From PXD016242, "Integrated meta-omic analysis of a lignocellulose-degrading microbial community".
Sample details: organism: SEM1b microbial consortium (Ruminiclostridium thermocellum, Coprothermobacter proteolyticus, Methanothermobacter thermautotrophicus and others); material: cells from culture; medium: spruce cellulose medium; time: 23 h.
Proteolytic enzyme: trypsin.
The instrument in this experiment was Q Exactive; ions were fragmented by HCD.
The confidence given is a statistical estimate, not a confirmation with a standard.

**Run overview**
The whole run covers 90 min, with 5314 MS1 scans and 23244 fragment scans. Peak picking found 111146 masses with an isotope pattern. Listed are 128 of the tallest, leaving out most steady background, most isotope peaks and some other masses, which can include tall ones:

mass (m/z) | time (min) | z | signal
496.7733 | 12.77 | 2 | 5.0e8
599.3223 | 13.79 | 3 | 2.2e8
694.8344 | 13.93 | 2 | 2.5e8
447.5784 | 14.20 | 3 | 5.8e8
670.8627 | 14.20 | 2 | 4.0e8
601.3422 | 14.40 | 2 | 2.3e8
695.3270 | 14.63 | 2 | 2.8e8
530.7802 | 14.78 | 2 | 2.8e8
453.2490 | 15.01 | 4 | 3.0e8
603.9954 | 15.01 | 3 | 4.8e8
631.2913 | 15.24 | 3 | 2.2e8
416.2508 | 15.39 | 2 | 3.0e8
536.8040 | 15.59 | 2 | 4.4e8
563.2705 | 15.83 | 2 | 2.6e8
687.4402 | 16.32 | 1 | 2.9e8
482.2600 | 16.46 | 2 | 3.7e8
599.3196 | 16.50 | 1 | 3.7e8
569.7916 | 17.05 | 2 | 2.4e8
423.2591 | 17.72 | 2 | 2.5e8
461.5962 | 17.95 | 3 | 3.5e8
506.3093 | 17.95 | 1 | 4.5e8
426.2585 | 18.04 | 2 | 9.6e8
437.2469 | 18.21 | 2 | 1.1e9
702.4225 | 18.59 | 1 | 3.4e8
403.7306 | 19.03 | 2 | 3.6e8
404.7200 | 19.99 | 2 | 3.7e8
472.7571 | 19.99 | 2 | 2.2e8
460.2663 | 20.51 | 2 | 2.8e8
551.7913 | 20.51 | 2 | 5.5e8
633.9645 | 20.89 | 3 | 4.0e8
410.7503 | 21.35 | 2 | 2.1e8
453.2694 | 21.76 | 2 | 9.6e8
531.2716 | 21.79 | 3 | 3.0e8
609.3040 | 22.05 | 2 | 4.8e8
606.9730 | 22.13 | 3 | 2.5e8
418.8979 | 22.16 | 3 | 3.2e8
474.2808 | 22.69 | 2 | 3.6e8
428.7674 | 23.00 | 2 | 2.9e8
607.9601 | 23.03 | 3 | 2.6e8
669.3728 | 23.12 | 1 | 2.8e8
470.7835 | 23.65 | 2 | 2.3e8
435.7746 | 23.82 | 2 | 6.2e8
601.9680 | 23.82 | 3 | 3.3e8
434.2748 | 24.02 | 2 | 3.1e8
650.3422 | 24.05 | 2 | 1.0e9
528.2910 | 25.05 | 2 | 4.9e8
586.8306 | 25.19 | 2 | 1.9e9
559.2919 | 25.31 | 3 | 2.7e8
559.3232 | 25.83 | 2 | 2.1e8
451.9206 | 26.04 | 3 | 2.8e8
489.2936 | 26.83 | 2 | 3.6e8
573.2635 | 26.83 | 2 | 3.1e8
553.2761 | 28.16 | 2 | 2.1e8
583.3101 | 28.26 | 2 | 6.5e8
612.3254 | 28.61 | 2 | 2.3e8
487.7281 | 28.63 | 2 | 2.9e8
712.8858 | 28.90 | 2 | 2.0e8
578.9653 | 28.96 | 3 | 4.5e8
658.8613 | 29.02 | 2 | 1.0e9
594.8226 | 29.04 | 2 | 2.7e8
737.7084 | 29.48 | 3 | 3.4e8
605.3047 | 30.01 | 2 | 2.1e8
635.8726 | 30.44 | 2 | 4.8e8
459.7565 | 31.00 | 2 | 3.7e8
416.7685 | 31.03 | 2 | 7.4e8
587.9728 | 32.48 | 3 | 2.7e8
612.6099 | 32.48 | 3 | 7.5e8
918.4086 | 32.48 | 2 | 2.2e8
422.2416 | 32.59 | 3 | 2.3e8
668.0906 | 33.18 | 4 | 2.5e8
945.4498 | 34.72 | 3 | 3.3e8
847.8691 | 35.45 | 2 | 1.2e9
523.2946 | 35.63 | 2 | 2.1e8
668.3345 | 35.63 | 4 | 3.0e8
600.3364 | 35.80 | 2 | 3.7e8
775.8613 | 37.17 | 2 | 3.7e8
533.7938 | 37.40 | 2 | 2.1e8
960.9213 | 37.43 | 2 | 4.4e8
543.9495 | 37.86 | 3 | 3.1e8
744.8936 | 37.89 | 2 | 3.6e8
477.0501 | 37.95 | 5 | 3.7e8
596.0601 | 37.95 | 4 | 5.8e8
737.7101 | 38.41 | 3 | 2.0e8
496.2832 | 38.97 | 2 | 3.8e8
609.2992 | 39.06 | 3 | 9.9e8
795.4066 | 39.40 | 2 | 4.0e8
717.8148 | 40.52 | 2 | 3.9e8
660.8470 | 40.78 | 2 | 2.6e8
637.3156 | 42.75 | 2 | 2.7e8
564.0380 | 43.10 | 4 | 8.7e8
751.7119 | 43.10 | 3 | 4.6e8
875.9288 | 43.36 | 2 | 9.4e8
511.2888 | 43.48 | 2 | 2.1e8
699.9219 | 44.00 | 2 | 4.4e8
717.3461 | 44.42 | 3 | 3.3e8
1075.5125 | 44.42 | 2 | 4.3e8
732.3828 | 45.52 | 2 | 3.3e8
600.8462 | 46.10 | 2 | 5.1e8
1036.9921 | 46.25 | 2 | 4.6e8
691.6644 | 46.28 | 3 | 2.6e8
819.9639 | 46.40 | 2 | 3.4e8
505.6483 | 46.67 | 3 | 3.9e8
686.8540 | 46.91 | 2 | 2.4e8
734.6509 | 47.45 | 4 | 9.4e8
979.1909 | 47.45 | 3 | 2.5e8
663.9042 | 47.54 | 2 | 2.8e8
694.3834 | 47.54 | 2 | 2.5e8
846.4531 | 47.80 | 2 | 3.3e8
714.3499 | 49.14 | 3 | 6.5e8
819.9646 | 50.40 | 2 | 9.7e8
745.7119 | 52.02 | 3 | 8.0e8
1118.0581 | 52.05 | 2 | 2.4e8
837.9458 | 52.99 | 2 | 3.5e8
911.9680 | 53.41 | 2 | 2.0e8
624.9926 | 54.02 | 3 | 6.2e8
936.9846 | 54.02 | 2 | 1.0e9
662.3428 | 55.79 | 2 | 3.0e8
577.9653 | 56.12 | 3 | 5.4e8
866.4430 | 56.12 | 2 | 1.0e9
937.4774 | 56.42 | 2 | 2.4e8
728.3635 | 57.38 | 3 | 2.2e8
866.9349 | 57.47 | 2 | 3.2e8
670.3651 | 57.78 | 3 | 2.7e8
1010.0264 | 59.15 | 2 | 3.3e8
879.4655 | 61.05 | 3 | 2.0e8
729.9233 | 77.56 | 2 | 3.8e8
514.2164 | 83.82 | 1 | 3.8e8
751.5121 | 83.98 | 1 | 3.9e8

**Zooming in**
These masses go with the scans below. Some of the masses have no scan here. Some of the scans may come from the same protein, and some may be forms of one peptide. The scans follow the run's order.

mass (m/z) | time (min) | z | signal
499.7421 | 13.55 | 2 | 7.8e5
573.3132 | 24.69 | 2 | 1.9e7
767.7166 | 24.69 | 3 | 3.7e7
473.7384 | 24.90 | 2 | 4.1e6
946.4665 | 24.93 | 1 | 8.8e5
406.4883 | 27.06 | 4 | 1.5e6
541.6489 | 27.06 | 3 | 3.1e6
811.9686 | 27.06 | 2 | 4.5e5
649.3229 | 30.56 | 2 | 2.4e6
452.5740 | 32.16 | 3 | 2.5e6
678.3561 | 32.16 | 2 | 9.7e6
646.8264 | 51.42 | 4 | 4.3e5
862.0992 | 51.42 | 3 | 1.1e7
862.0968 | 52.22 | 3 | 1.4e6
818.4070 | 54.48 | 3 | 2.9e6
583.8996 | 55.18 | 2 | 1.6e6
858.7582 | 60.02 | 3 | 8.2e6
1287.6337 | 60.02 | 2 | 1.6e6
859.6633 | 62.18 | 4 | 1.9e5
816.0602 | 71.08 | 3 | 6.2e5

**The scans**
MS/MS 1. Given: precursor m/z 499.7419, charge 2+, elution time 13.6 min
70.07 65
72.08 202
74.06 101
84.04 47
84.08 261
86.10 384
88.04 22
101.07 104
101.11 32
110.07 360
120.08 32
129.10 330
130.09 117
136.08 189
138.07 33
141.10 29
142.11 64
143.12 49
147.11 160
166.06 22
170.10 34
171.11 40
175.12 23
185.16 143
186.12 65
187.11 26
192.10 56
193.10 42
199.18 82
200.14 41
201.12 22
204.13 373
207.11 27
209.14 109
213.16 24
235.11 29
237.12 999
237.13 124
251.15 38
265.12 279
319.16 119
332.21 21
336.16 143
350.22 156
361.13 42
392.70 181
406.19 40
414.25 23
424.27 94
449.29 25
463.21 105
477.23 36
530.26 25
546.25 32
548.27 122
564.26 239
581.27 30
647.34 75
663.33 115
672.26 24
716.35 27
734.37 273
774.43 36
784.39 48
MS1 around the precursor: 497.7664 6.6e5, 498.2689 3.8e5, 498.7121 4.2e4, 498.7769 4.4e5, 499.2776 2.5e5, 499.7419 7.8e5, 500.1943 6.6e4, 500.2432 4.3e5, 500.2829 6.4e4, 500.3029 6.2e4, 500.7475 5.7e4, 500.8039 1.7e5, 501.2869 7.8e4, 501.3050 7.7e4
Putative peptide: TYAVTGSDGK (near certain)
Source protein: UDP-N-acetylmuramoylalanine--D-glutamate ligase (murD, L7VPX8, Thermoclostridium stercorarium)
Annotation:
- 237.12: a2
- 204.13: y2
- 129.10: y1-H2O
- 265.12: b2
- 734.37: y8
- 84.08: Imm-K-NH3
- 564.26: y6
- 72.08: Imm-V
- 136.08: Imm-Y
- 147.11: y1
- 336.16: b3
- 319.16: y3
- 130.09: y1-NH3
- 663.33: y7
- 463.21: y5
- 74.06: a1
- 186.12: y2-H2O
- 143.12: int. AV-CO
- 361.13: int. TGSD
- 171.11: int. AV
- 406.19: y4
- 546.25: y6-H2O
- 101.11: Imm-K
- 235.11: int. YA
- 207.11: int. YA-CO
- 716.35: y8-H2O
- 187.11: y2-NH3
- 88.04: Imm-D
- 201.12: int. VT

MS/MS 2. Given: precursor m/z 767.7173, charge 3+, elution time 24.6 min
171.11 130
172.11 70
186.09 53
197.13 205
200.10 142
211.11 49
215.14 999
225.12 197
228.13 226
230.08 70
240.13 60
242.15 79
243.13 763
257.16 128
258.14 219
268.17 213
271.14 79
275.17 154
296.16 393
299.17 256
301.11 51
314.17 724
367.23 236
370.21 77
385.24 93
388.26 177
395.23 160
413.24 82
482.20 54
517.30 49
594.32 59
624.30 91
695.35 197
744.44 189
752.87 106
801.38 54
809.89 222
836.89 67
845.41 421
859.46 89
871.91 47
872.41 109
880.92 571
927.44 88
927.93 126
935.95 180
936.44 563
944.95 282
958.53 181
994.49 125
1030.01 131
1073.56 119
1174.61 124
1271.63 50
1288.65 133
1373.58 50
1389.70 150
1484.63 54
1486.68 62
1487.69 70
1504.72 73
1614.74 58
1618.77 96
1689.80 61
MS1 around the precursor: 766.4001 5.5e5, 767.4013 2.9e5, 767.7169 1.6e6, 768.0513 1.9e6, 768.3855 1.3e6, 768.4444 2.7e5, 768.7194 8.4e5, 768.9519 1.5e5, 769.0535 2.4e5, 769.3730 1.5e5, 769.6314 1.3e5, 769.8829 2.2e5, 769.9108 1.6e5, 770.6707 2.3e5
Putative peptide: unassigned

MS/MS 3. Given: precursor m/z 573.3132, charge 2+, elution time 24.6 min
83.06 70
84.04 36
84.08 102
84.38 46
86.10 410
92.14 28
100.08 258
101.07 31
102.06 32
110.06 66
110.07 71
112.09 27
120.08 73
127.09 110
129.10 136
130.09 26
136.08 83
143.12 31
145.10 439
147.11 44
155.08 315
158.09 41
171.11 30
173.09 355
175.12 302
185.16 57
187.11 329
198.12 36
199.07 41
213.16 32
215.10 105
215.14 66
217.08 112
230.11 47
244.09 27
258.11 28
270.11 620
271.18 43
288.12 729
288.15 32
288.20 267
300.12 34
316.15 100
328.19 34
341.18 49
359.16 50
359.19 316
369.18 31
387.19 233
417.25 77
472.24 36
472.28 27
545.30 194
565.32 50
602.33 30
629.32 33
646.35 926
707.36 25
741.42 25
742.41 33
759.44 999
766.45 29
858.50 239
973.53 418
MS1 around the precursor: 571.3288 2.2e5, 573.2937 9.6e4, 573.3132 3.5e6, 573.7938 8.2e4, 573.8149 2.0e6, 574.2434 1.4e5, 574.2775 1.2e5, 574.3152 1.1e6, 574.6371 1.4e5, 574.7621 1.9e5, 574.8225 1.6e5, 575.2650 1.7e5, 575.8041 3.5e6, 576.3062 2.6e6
Putative peptide: GTEVLQTELR (long shot) / GTEVQLTELR (long shot)
Annotation, taking the likeliest candidate:
- 759.44: y6
- 646.35: y5
- 288.12: b3
- 270.11: b3-H2O
- 86.10: Imm-L/I
- 359.19: a4
- 175.12: y1
- 288.20: y2
- 858.50: y7
- 387.19: b4
- 417.25: y3
- 185.16: int. VL-CO
- 359.16: int. QTE
- 230.11: int. QT
- 271.18: y2-NH3
- 158.09: y1-NH3
- 84.04: Imm-E-H2O
- 472.24: int. LQTE
- 742.41: y6-NH3
- 629.32: y5-NH3
- 102.06: Imm-E
- 213.16: int. VL
- 101.07: Imm-Q
- 369.18: b4-H2O
- 112.09: Imm-R-NH3
- 741.42: y6-H2O

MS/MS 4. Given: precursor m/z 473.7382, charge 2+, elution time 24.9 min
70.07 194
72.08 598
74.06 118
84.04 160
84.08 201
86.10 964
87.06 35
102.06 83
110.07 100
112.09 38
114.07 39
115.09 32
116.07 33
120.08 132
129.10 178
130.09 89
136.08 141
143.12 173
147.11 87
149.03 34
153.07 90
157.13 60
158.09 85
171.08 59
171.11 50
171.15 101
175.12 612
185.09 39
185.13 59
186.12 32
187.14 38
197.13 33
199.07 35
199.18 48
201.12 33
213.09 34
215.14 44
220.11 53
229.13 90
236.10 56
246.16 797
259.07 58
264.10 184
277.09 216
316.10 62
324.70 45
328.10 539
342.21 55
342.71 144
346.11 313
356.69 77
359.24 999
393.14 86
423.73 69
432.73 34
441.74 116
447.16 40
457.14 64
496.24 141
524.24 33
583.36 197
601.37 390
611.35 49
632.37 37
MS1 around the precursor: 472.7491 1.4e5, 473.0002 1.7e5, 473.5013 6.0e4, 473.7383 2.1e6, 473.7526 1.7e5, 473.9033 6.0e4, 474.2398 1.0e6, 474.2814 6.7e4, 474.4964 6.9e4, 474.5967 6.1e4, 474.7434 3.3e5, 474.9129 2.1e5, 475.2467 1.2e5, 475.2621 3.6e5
Putative peptide: [Gln->pyro-Glu]-QSM[Oxidation]EIIAR (near certain)
Source protein: Citrate synthase (prpC, L7VRG3, Thermoclostridium stercorarium)
Annotation:
- 359.24: y3
- 86.10: Imm-L/I
- 246.16: y2
- 175.12: y1
- 328.10: b3-H2O
- 601.37: y5
- 346.11: b3
- 277.09: int. M[Oxidation]E
- 583.36: y5-H2O
- 84.04: a1
- 441.74: parent-CH4SO^2
- 229.13: y2-NH3
- 158.09: y1-NH3
- 102.06: Imm-E
- 457.14: b4-H2O
- 157.13: int. IA-CO
- 171.08: a2
- 185.13: int. IA
- 259.07: int. M[Oxidation]E-H2O
- 342.21: y3-NH3
- 112.09: Imm-R-NH3
- 199.07: b2
- 524.24: b5-CH4SO

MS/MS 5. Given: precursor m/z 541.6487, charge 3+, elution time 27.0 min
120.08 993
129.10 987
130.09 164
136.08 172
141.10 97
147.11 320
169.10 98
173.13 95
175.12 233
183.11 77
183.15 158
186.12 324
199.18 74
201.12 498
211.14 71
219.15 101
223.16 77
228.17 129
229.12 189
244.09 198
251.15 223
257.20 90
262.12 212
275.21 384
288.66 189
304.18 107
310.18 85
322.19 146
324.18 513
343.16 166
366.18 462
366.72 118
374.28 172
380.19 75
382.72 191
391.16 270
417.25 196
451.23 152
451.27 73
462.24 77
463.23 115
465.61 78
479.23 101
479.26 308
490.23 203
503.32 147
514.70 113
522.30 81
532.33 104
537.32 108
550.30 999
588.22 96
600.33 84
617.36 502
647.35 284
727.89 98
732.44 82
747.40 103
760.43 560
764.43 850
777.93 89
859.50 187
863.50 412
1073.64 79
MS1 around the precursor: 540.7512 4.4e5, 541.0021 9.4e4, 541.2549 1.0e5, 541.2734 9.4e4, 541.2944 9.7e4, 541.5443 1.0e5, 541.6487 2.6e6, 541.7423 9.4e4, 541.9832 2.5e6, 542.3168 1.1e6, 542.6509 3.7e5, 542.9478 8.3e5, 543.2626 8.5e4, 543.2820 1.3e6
Putative peptide: VEHLAPIVFNEVKK (near certain)
Source protein: Citrate synthase (prpC, L7VRG3, Thermoclostridium stercorarium)
Annotation:
- 550.30: b5
- 120.08: Imm-F
- 129.10: y1-H2O
- 764.43: y6
- 760.43: b7
- 324.18: b6^2
- 617.36: y5
- 201.12: a2
- 366.18: b3
- 863.50: y7
- 275.21: y2
- 147.11: y1
- 479.26: b4
- 647.35: b6
- 391.16: int. FNE
- 251.15: int. HL
- 262.12: int. FN
- 490.23: int. VFNE
- 244.09: int. NE
- 382.72: y6^2
- 229.12: b2
- 859.50: b8
- 374.28: y3
- 343.16: int. NEV
- 130.09: y1-NH3
- 183.15: int. PI-CO
- 451.23: int. EHLA
- 503.32: y4
- 322.19: int. HLA
- 228.17: int. VK
- 537.32: y9^2
- 747.40: y6-NH3
- 169.10: int. AP
- 141.10: int. AP-CO
- 257.20: y2-H2O
- 600.33: y5-NH3
- 732.44: a7
- 522.30: a5
- 1073.64: y9
- 465.61: y12^3
- 223.16: int. HL-CO
- 380.19: int. EHL
- 451.27: a4
- 211.14: int. PI

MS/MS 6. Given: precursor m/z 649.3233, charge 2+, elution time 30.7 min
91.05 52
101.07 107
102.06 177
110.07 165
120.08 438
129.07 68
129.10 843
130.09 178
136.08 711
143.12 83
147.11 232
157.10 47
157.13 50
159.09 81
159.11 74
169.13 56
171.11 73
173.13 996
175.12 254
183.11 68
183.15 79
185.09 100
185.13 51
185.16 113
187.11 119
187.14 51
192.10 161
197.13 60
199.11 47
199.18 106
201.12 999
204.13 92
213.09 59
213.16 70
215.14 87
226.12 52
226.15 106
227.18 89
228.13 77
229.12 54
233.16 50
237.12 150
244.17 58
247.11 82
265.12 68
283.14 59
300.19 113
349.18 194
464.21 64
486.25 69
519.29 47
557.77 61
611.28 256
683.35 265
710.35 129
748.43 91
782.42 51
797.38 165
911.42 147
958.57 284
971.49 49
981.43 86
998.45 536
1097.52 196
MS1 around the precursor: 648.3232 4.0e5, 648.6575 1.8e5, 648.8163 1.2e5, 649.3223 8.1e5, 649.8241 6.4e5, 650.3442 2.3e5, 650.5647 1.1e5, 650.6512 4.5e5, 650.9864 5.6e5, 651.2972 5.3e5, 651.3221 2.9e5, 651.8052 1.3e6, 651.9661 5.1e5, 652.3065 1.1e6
Putative peptide: SLVSNSVFDSSR (near certain)
Source protein: Adenylosuccinate lyase (purB, B5Y8W3, Coprothermobacter proteolyticus)
Annotation:
- 201.12: b2
- 173.13: a2
- 998.45: y9
- 120.08: Imm-F
- 611.28: y5
- 175.12: y1
- 1097.52: y10
- 349.18: y3
- 797.38: y7
- 911.42: y8
- 710.35: y6
- 187.11: int. VS
- 300.19: b3
- 185.16: int. LV-CO
- 981.43: y9-NH3
- 159.11: int. VS-CO
- 213.16: int. LV
- 183.11: b2-H2O
- 464.21: y4

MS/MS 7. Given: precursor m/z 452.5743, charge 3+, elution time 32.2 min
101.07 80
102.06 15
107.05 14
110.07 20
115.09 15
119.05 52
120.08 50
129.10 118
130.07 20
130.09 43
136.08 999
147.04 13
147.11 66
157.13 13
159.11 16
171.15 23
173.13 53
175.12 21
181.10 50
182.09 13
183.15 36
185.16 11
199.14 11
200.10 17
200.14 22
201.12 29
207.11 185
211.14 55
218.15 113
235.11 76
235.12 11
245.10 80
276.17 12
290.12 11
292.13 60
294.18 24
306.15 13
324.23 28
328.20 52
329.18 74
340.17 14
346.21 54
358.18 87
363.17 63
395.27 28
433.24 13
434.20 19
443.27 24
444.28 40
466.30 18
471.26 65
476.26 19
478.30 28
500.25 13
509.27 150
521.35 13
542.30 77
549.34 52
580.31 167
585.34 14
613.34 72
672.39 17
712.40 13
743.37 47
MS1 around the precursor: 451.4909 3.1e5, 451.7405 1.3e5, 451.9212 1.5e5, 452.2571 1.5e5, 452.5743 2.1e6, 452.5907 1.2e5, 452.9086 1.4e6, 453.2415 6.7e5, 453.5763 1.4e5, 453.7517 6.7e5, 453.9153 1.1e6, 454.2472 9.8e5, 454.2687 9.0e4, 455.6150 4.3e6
Putative peptide: M[Oxidation]PLIAAYAYQAK (near certain)
Source protein: Citrate synthase (prpC, L7VRG3, Thermoclostridium stercorarium)
Annotation:
- 136.08: Imm-Y
- 207.11: int. AY-CO
- 580.31: y5
- 509.27: y4
- 129.10: y1-H2O
- 218.15: y2
- 358.18: b3
- 245.10: b2
- 101.07: Imm-Q
- 542.30: b5
- 235.11: int. AY
- 329.18: y3-NH3
- 613.34: b6
- 147.11: y1
- 471.26: b4
- 363.17: int. AYQ
- 292.13: int. YQ
- 211.14: int. PL
- 346.21: y3
- 328.20: y3-H2O
- 549.34: b6-CH4SO
- 181.10: b2-CH4SO
- 743.37: y6
- 130.09: y1-NH3
- 183.15: int. PL-CO
- 201.12: y2-NH3
- 324.23: int. PLI
- 478.30: b5-CH4SO
- 395.27: int. PLIA
- 294.18: b3-CH4SO
- 443.27: a4
- 200.14: y2-H2O
- 434.20: int. AYQA
- 466.30: int. PLIAA
- 200.10: int. QA
- 340.17: b3-H2O
- 585.34: a6
- 712.40: b7-CH4SO
- 306.15: int. AAY

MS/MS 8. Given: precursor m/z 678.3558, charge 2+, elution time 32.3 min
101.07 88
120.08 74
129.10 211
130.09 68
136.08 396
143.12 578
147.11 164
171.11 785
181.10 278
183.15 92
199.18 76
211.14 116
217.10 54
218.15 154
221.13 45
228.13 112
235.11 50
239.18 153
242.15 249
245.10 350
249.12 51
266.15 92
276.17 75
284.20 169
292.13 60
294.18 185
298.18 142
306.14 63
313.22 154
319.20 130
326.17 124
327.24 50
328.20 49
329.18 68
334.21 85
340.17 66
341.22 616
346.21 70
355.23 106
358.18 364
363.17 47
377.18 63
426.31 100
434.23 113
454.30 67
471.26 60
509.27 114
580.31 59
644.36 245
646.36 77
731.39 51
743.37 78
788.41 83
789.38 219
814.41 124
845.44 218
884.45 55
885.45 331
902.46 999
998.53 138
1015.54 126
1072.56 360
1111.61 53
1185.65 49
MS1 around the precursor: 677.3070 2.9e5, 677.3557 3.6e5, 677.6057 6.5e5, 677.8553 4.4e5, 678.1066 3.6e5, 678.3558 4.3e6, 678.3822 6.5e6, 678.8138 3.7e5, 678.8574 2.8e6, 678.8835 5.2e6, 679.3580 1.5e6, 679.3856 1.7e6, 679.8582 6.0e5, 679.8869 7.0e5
Same neutral mass as scan 7, in a different charge state and at about the same time. The peaks in common include that scan's b3, b4, y1, y2, y3, y4, y5 and y6.
Putative peptide: M[Oxidation]PLIAAYAYQAK (near certain)
Source protein: Citrate synthase (prpC, L7VRG3, Thermoclostridium stercorarium)
Annotation:
- 136.08: Imm-Y
- 358.18: b3
- 245.10: b2
- 885.45: y8
- 181.10: b2-CH4SO
- 129.10: y1-H2O
- 294.18: b3-CH4SO
- 147.11: y1
- 218.15: y2
- 998.53: y9
- 814.41: y7
- 509.27: y4
- 101.07: Imm-Q
- 743.37: y6
- 646.36: parent-CH4SO^2
- 346.21: y3
- 329.18: y3-NH3
- 130.09: y1-NH3
- 340.17: b3-H2O
- 306.14: int. AAY
- 377.18: int. AAYA
- 471.26: b4
- 580.31: y5
- 217.10: a2
- 1111.61: y10
- 328.20: y3-H2O
- 363.17: int. AYQ

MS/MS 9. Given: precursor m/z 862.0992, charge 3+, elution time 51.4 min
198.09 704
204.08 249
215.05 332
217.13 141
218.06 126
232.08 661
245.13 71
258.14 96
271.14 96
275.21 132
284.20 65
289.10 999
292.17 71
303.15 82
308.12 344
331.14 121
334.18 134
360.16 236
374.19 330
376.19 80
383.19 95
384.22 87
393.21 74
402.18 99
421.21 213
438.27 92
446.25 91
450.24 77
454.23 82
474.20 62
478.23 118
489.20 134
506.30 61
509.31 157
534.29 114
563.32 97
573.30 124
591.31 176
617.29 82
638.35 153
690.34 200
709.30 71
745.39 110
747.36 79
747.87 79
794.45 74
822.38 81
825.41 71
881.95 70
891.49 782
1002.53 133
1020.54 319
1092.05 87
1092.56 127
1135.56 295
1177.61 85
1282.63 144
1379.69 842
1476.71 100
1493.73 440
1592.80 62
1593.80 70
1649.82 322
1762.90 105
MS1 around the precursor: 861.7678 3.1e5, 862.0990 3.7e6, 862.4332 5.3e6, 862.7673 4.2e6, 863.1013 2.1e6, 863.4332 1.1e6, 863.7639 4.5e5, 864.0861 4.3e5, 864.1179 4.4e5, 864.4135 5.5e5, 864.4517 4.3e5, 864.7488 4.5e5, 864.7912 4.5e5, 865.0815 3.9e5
Putative peptide: AC[Carbamidomethyl]GISGYLLGVNPFDQ[Deamidated]PGVEAYKK (near certain)
Source protein: Glucose-6-phosphate isomerase (pgi, A3DBX9, Acetivibrio thermocellus)
Annotation:
- 289.10: b3
- 1379.69: y12
- 891.49: y8
- 232.08: b2
- 1493.73: y13
- 308.12: int. SGY
- 374.19: a4
- 1649.82: y15
- 1020.54: y9
- 1135.56: y10
- 204.08: a2
- 360.16: int. PFD
- 421.21: int. ISGY
- 690.34: y12^2
- 509.31: y4
- 638.35: y5
- 1282.63: y11
- 217.13: int. PF-CO
- 334.18: int. GYL
- 489.20: int. PFDQ[Deamidated]
- 1002.53: y9-H2O
- 275.21: y2
- 1092.56: y20^2 isotope
- 218.06: int. C[Carbamidomethyl]G
- 331.14: int. C[Carbamidomethyl]GI
- 1762.90: y16
- 1476.71: y13-NH3
- 402.18: b4
- 271.14: int. GVN
- 258.14: int. GIS
- 383.19: int. Q[Deamidated]PGV
- 438.27: y3
- 446.25: y8^2
- 384.22: int. LGVN
- 1092.05: y20^2
- 617.29: int. PGVEAY
- 454.23: int. PGVEA
- 822.38: b8
- 747.87: y13^2 isotope
- 747.36: y13^2
- 794.45: y7
- 245.13: int. PF
- 709.30: b7
- 825.41: y15^2
- 292.17: int. YK
- 881.95: y16^2
- 1593.80: y14 isotope
- 284.20: int. LLG
- 1592.80: y14
- 474.20: int. NPFD

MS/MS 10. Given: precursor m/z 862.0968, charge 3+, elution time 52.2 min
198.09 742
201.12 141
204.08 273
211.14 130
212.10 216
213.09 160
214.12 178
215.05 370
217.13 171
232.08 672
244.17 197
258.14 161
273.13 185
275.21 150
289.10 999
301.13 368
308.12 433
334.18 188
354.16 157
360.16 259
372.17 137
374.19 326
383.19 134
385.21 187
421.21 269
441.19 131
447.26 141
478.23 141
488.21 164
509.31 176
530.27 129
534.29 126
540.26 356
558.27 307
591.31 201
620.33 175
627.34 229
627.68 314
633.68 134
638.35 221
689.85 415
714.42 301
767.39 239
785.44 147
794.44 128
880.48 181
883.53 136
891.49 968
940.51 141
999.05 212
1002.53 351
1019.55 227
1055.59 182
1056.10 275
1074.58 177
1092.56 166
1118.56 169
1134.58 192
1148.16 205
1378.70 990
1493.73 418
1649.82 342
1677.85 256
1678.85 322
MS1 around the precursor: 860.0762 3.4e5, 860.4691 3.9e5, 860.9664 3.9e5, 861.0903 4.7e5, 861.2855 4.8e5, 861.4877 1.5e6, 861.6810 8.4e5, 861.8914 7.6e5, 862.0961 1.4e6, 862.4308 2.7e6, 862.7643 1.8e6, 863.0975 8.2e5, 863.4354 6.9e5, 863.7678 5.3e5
Same precursor as scan 9. A modification may sit on another residue here, which would move the fragments between the two sites. The peaks in common include that scan's b3, y2, y4, y5, y7, y8, y13 and y15.
Putative peptide: AC[Carbamidomethyl]GISGYLLGVN[Deamidated]PFDQPGVEAYKK (near certain)
Source protein: Glucose-6-phosphate isomerase (pgi, A3DBX9, Acetivibrio thermocellus)
Annotation:
- 289.10: b3
- 1378.70: y12
- 891.49: y8
- 232.08: b2
- 308.12: int. SGY
- 1493.73: y13
- 689.85: y12^2
- 1002.53: y9-NH3
- 1649.82: y15
- 204.08: a2
- 421.21: int. ISGY
- 360.16: int. N[Deamidated]PF
- 1019.55: y9
- 638.35: y5
- 1134.58: y10
- 334.18: int. GYL
- 385.21: int. LGVN[Deamidated]
- 509.31: y4
- 488.21: int. PFDQ
- 258.14: int. GIS
- 275.21: y2
- 447.26: int. GYLL
- 383.19: int. PGVE
- 794.44: y7

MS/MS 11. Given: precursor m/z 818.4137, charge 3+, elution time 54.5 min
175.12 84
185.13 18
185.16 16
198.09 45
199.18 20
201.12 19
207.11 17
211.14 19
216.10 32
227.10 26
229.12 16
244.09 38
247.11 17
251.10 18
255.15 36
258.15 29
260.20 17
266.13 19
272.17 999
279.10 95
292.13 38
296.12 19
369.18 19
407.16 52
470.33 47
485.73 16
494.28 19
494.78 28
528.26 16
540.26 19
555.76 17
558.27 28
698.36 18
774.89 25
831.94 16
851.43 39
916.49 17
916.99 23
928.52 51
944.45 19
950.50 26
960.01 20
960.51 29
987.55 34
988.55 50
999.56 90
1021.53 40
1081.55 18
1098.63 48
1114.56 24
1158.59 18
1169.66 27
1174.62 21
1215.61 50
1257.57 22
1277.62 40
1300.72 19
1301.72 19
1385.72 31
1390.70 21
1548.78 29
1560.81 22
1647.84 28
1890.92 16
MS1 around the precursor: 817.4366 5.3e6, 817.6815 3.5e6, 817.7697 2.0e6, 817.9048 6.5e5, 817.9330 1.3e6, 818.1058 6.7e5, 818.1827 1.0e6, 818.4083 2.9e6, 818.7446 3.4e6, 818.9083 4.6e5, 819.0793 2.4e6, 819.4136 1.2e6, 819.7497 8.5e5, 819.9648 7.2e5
Putative peptide: GAYDQSGLIYGIGHAVYTLSDPR (near certain)
Source protein: Citrate synthase (prpC, L7VRG3, Thermoclostridium stercorarium)
Annotation:
- 272.17: y2
- 279.10: int. YD
- 175.12: y1
- 407.16: b4
- 1215.61: y11
- 198.09: int. QS-H2O
- 1021.53: y9
- 1277.62: b13-H2O
- 851.43: y7
- 244.09: int. DQ
- 292.13: b3
- 255.15: y2-NH3
- 216.10: int. QS
- 1385.72: y13
- 1548.78: y14
- 960.51: y18^2 isotope
- 258.15: int. SGL
- 950.50: y8
- 774.89: y14^2
- 916.99: y17^2 isotope
- 960.01: y18^2
- 201.12: int. LS
- 266.13: int. GHA
- 251.10: int. YD-CO
- 1158.59: y10
- 1081.55: y20^2
- 916.49: y17^2

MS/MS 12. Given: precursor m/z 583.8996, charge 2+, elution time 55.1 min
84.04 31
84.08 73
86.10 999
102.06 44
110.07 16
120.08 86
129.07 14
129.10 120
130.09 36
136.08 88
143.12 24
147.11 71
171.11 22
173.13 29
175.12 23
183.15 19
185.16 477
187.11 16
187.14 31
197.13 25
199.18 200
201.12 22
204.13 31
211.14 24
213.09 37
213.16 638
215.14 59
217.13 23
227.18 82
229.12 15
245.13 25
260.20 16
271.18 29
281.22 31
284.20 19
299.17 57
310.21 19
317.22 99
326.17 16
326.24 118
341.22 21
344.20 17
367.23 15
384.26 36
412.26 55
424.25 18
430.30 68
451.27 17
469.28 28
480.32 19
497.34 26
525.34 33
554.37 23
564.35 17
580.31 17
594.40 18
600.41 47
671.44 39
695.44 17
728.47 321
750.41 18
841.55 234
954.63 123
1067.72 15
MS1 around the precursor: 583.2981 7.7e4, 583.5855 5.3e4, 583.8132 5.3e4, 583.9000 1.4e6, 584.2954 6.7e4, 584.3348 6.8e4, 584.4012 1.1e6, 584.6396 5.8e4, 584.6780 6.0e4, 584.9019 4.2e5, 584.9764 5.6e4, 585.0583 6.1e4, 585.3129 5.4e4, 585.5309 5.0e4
Putative peptide: VLIIGAGLIGLK (near certain)
Source protein: FAD-dependent pyridine nucleotide-disulfide oxidoreductase (Cthe_0200, A3DBW2, Acetivibrio thermocellus)
Annotation:
- 86.10: Imm-L/I
- 213.16: b2
- 185.16: a2
- 728.47: y8
- 841.55: y9
- 199.18: int. LI-CO
- 954.63: y10
- 129.10: y1-H2O
- 326.24: b3
- 317.22: y3
- 227.18: int. LI
- 84.08: Imm-K-NH3
- 147.11: y1
- 430.30: y4
- 299.17: int. IGAG
- 600.41: y6
- 671.44: y7
- 130.09: y1-NH3
- 143.12: int. IG-CO
- 171.11: int. IG
- 341.22: int. GLIG
- 284.20: int. IIG
- 260.20: y2
- 1067.72: y11
- 129.07: int. GA

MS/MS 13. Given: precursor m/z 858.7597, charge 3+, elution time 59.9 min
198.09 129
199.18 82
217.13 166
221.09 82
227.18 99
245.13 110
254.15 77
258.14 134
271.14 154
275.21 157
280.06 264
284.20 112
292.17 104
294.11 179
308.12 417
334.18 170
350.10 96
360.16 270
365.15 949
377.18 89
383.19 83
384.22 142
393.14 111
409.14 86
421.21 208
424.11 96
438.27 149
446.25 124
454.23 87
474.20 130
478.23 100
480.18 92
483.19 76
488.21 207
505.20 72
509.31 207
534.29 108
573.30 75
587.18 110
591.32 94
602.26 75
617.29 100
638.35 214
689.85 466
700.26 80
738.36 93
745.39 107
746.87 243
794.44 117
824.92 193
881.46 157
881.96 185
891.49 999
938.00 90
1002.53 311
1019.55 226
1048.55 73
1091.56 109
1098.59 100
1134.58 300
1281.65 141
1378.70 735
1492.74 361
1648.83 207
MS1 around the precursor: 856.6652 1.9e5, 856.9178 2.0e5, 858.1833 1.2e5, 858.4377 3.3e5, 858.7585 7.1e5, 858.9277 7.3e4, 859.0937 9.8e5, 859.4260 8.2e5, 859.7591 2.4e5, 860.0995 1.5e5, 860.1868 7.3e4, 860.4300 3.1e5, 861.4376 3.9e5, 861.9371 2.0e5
Against scan 10, this peptide measures about 10.01 Da lighter. Recurring here: scan 10's y4, y5, y7, y8, y9, y10, y12 and y12^2.
Putative peptide: AC[Trioxidation]GISGYLLGVNPFDQPGVEAYKK (very likely)
Source protein: Glucose-6-phosphate isomerase (pgi, A3DBX9, Acetivibrio thermocellus)
Annotation:
- 891.49: y8
- 365.15: a4
- 1378.70: y12
- 689.85: y12^2
- 308.12: int. SGY
- 1492.74: y13
- 1002.53: y9-NH3
- 1134.58: y10
- 360.16: int. PFD
- 280.06: b3
- 746.87: y13^2
- 1019.55: y9
- 638.35: y5
- 421.21: int. ISGY
- 509.31: y4
- 488.21: int. PFDQ
- 1648.83: y15
- 824.92: y15^2
- 881.96: y16^2 isotope
- 334.18: int. GYL
- 217.13: int. PF-CO
- 881.46: y16^2
- 275.21: y2
- 271.14: int. GVN
- 438.27: y3
- 384.22: int. LGVN
- 1281.65: y11
- 258.14: int. GIS
- 474.20: int. NPFD
- 446.25: y8^2
- 794.44: y7
- 284.20: int. LLG
- 393.14: b4
- 245.13: int. PF
- 1091.56: y20^2
- 292.17: int. YK
- 617.29: int. PGVEAY
- 227.18: int. LL
- 738.36: y13-NH3^2
- 480.18: b5
- 938.00: y17^2
- 454.23: int. PGVEA
- 409.14: int. C[Trioxidation]GIS
- 383.19: int. PGVE
- 199.18: int. LL-CO
- 221.09: int. GY
- 700.26: b7
- 254.15: int. PGV

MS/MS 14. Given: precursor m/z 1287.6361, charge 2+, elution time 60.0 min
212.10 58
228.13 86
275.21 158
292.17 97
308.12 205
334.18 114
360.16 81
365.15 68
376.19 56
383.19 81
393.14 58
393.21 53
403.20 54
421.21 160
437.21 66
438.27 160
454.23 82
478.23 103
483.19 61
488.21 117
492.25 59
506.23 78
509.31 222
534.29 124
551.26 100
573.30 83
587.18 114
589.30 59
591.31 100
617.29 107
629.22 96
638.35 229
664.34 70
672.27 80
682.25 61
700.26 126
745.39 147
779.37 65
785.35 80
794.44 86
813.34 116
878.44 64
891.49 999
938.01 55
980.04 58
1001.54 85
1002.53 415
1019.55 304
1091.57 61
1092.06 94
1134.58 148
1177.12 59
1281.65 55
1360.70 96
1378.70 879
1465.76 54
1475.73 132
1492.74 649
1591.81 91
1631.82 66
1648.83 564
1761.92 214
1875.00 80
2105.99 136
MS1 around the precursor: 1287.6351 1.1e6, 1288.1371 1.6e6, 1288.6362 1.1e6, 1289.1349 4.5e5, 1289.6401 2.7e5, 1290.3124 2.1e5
The same neutral mass as scan 13, in a different charge state and at about the same time. Recurring here: that scan's y9, y10, y11, y12, y13, y15, y17^2 and y20^2.
Putative peptide: AC[Trioxidation]GISGYLLGVNPFDQPGVEAYKK (very likely)
Source protein: Glucose-6-phosphate isomerase (pgi, A3DBX9, Acetivibrio thermocellus)
Annotation:
- 891.49: y8
- 1378.70: y12
- 1492.74: y13
- 1648.83: y15
- 1002.53: y9-NH3
- 1019.55: y9
- 638.35: y5
- 509.31: y4
- 1761.92: y16
- 308.12: int. SGY
- 421.21: int. ISGY
- 438.27: y3
- 275.21: y2
- 1134.58: y10
- 1475.73: y13-NH3
- 700.26: b7
- 488.21: int. PFDQ
- 813.34: b8
- 334.18: int. GYL
- 617.29: int. PGVEAY
- 292.17: int. YK
- 1360.70: y12-H2O
- 1092.06: y20^2 isotope
- 1591.81: y14
- 794.44: y7
- 1001.54: y9-H2O
- 454.23: int. PGVEA
- 360.16: int. PFD
- 383.19: int. PGVE
- 785.35: a8
- 1875.00: y17
- 672.27: a7
- 365.15: a4
- 1631.82: y15-NH3
- 1091.57: y20^2
- 682.25: b7-H2O
- 492.25: int. EAYK
- 212.10: int. NP
- 393.14: b4
- 1281.65: y11
- 938.01: y17^2

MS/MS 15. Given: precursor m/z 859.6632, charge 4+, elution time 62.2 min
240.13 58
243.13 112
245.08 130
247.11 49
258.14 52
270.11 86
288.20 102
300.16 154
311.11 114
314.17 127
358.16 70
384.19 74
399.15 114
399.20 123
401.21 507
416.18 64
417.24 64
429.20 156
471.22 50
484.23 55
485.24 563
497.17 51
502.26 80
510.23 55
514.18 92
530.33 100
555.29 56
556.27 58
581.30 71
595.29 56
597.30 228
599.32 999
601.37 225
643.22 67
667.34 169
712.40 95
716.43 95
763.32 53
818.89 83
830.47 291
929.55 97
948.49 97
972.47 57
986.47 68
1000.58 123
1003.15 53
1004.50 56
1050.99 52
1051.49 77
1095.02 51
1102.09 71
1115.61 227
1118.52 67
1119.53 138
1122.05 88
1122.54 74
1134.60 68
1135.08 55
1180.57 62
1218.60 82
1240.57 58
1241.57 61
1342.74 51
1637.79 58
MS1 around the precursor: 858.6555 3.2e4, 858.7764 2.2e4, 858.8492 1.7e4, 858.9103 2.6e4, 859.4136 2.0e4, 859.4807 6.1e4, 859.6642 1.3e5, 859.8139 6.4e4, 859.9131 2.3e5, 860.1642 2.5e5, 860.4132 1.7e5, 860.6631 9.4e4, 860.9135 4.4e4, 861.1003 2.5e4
Putative peptide: unidentified

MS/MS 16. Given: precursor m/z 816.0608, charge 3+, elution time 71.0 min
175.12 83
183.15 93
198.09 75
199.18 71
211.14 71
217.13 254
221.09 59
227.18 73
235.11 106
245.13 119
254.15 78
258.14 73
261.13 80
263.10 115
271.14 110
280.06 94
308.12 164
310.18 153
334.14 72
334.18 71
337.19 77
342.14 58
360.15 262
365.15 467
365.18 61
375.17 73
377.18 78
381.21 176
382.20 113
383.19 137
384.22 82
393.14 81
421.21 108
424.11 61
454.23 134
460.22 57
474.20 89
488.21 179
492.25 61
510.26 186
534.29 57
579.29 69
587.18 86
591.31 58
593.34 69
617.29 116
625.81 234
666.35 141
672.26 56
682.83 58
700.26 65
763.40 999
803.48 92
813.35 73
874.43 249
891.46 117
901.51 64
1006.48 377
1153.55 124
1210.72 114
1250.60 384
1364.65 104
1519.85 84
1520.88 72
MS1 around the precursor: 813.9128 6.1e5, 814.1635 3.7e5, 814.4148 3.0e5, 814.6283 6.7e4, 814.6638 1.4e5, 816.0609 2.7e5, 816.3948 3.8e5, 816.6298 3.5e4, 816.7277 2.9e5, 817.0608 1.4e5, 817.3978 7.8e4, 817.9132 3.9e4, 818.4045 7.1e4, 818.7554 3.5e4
Compared with scan 13, the neutral mass is about 128.10 Da lighter. The peaks in common include scan 13's b3, b4 and b7. Moved by the same mass: that scan's y3 to 310.18 (y2 here), y4 to 381.21 (y3 here), y5 to 510.26 (y4 here), y7 to 666.35 (y6 here), y8 to 763.40 (y7 here).
Putative peptide: AC[Trioxidation]GISGYLLGVNPFDQPGVEAYK (very likely)
Source protein: Glucose-6-phosphate isomerase (pgi, A3DBX9, Acetivibrio thermocellus)
Annotation:
- 763.40: y7
- 365.15: a4
- 1250.60: y11
- 1006.48: y9
- 360.15: int. PFD
- 217.13: int. PF-CO
- 874.43: y8-NH3
- 625.81: y11^2
- 510.26: y4
- 488.21: int. PFDQ
- 381.21: y3
- 308.12: int. SGY
- 310.18: y2
- 666.35: y6
- 383.19: int. PGVE
- 454.23: int. PGVEA
- 1153.55: y10
- 245.13: int. PF
- 891.46: y8
- 617.29: y11-NH3^2
- 263.10: int. FD
- 382.20: y7^2
- 271.14: int. GVN
- 421.21: int. ISGY
- 235.11: int. AY
- 1364.65: y12
- 280.06: b3
- 474.20: int. NPFD
- 384.22: int. LGVN
- 393.14: b4
- 254.15: int. PGV
- 258.14: int. GIS
- 227.18: int. LL
- 813.35: b8
- 334.18: int. GYL
- 199.18: int. LL-CO
- 700.26: b7
- 492.25: y4-H2O
- 221.09: int. GY
- 682.83: y12^2
- 591.31: y5-H2O
- 672.26: a7

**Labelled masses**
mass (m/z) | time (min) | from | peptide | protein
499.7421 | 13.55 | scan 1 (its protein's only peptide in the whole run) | TYAVTGSDGK | murD (rests on one peptide)
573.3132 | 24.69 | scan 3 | GTEVLQTELR (only a guess) | -
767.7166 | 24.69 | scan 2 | unknown | -
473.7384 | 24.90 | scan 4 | [Gln->pyro-Glu]-QSM[Oxidation]EIIAR | prpC
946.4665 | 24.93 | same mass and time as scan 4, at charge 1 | [Gln->pyro-Glu]-QSM[Oxidation]EIIAR | prpC
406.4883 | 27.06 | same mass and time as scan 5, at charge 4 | VEHLAPIVFNEVKK | prpC
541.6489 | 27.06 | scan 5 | VEHLAPIVFNEVKK | prpC
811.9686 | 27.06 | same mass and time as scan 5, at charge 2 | VEHLAPIVFNEVKK | prpC
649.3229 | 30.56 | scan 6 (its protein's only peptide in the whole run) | SLVSNSVFDSSR | purB (rests on one peptide)
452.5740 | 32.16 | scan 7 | M[Oxidation]PLIAAYAYQAK | prpC
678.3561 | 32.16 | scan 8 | M[Oxidation]PLIAAYAYQAK | prpC
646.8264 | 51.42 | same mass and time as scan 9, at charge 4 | AC[Carbamidomethyl]GISGYLLGVNPFDQ[Deamidated]PGVEAYKK | pgi
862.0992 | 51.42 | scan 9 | AC[Carbamidomethyl]GISGYLLGVNPFDQ[Deamidated]PGVEAYKK | pgi
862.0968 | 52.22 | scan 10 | AC[Carbamidomethyl]GISGYLLGVN[Deamidated]PFDQPGVEAYKK | pgi
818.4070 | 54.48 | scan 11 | GAYDQSGLIYGIGHAVYTLSDPR | prpC
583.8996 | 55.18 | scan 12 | VLIIGAGLIGLK | FAD-dependent pyridine nucleotide-disulfide oxidoreductase (A3DBW2)
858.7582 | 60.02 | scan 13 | AC[Trioxidation]GISGYLLGVNPFDQPGVEAYKK | pgi
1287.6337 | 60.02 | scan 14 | AC[Trioxidation]GISGYLLGVNPFDQPGVEAYKK | pgi
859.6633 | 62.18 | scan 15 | unknown | -
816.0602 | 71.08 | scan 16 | AC[Trioxidation]GISGYLLGVNPFDQPGVEAYK | pgi

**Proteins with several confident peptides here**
- Scans 4, 5, 7, 8 and 11: 4 peptides of Citrate synthase (prpC, L7VRG3, Thermoclostridium stercorarium). These scans cover residues 176-195, 321-343 and 370-383 of its 457 residues.
- Scans 9, 10, 13, 14 and 16: 2 peptides of Glucose-6-phosphate isomerase (pgi, A3DBX9, Acetivibrio thermocellus). These scans cover residues 403-426 of its 448 residues.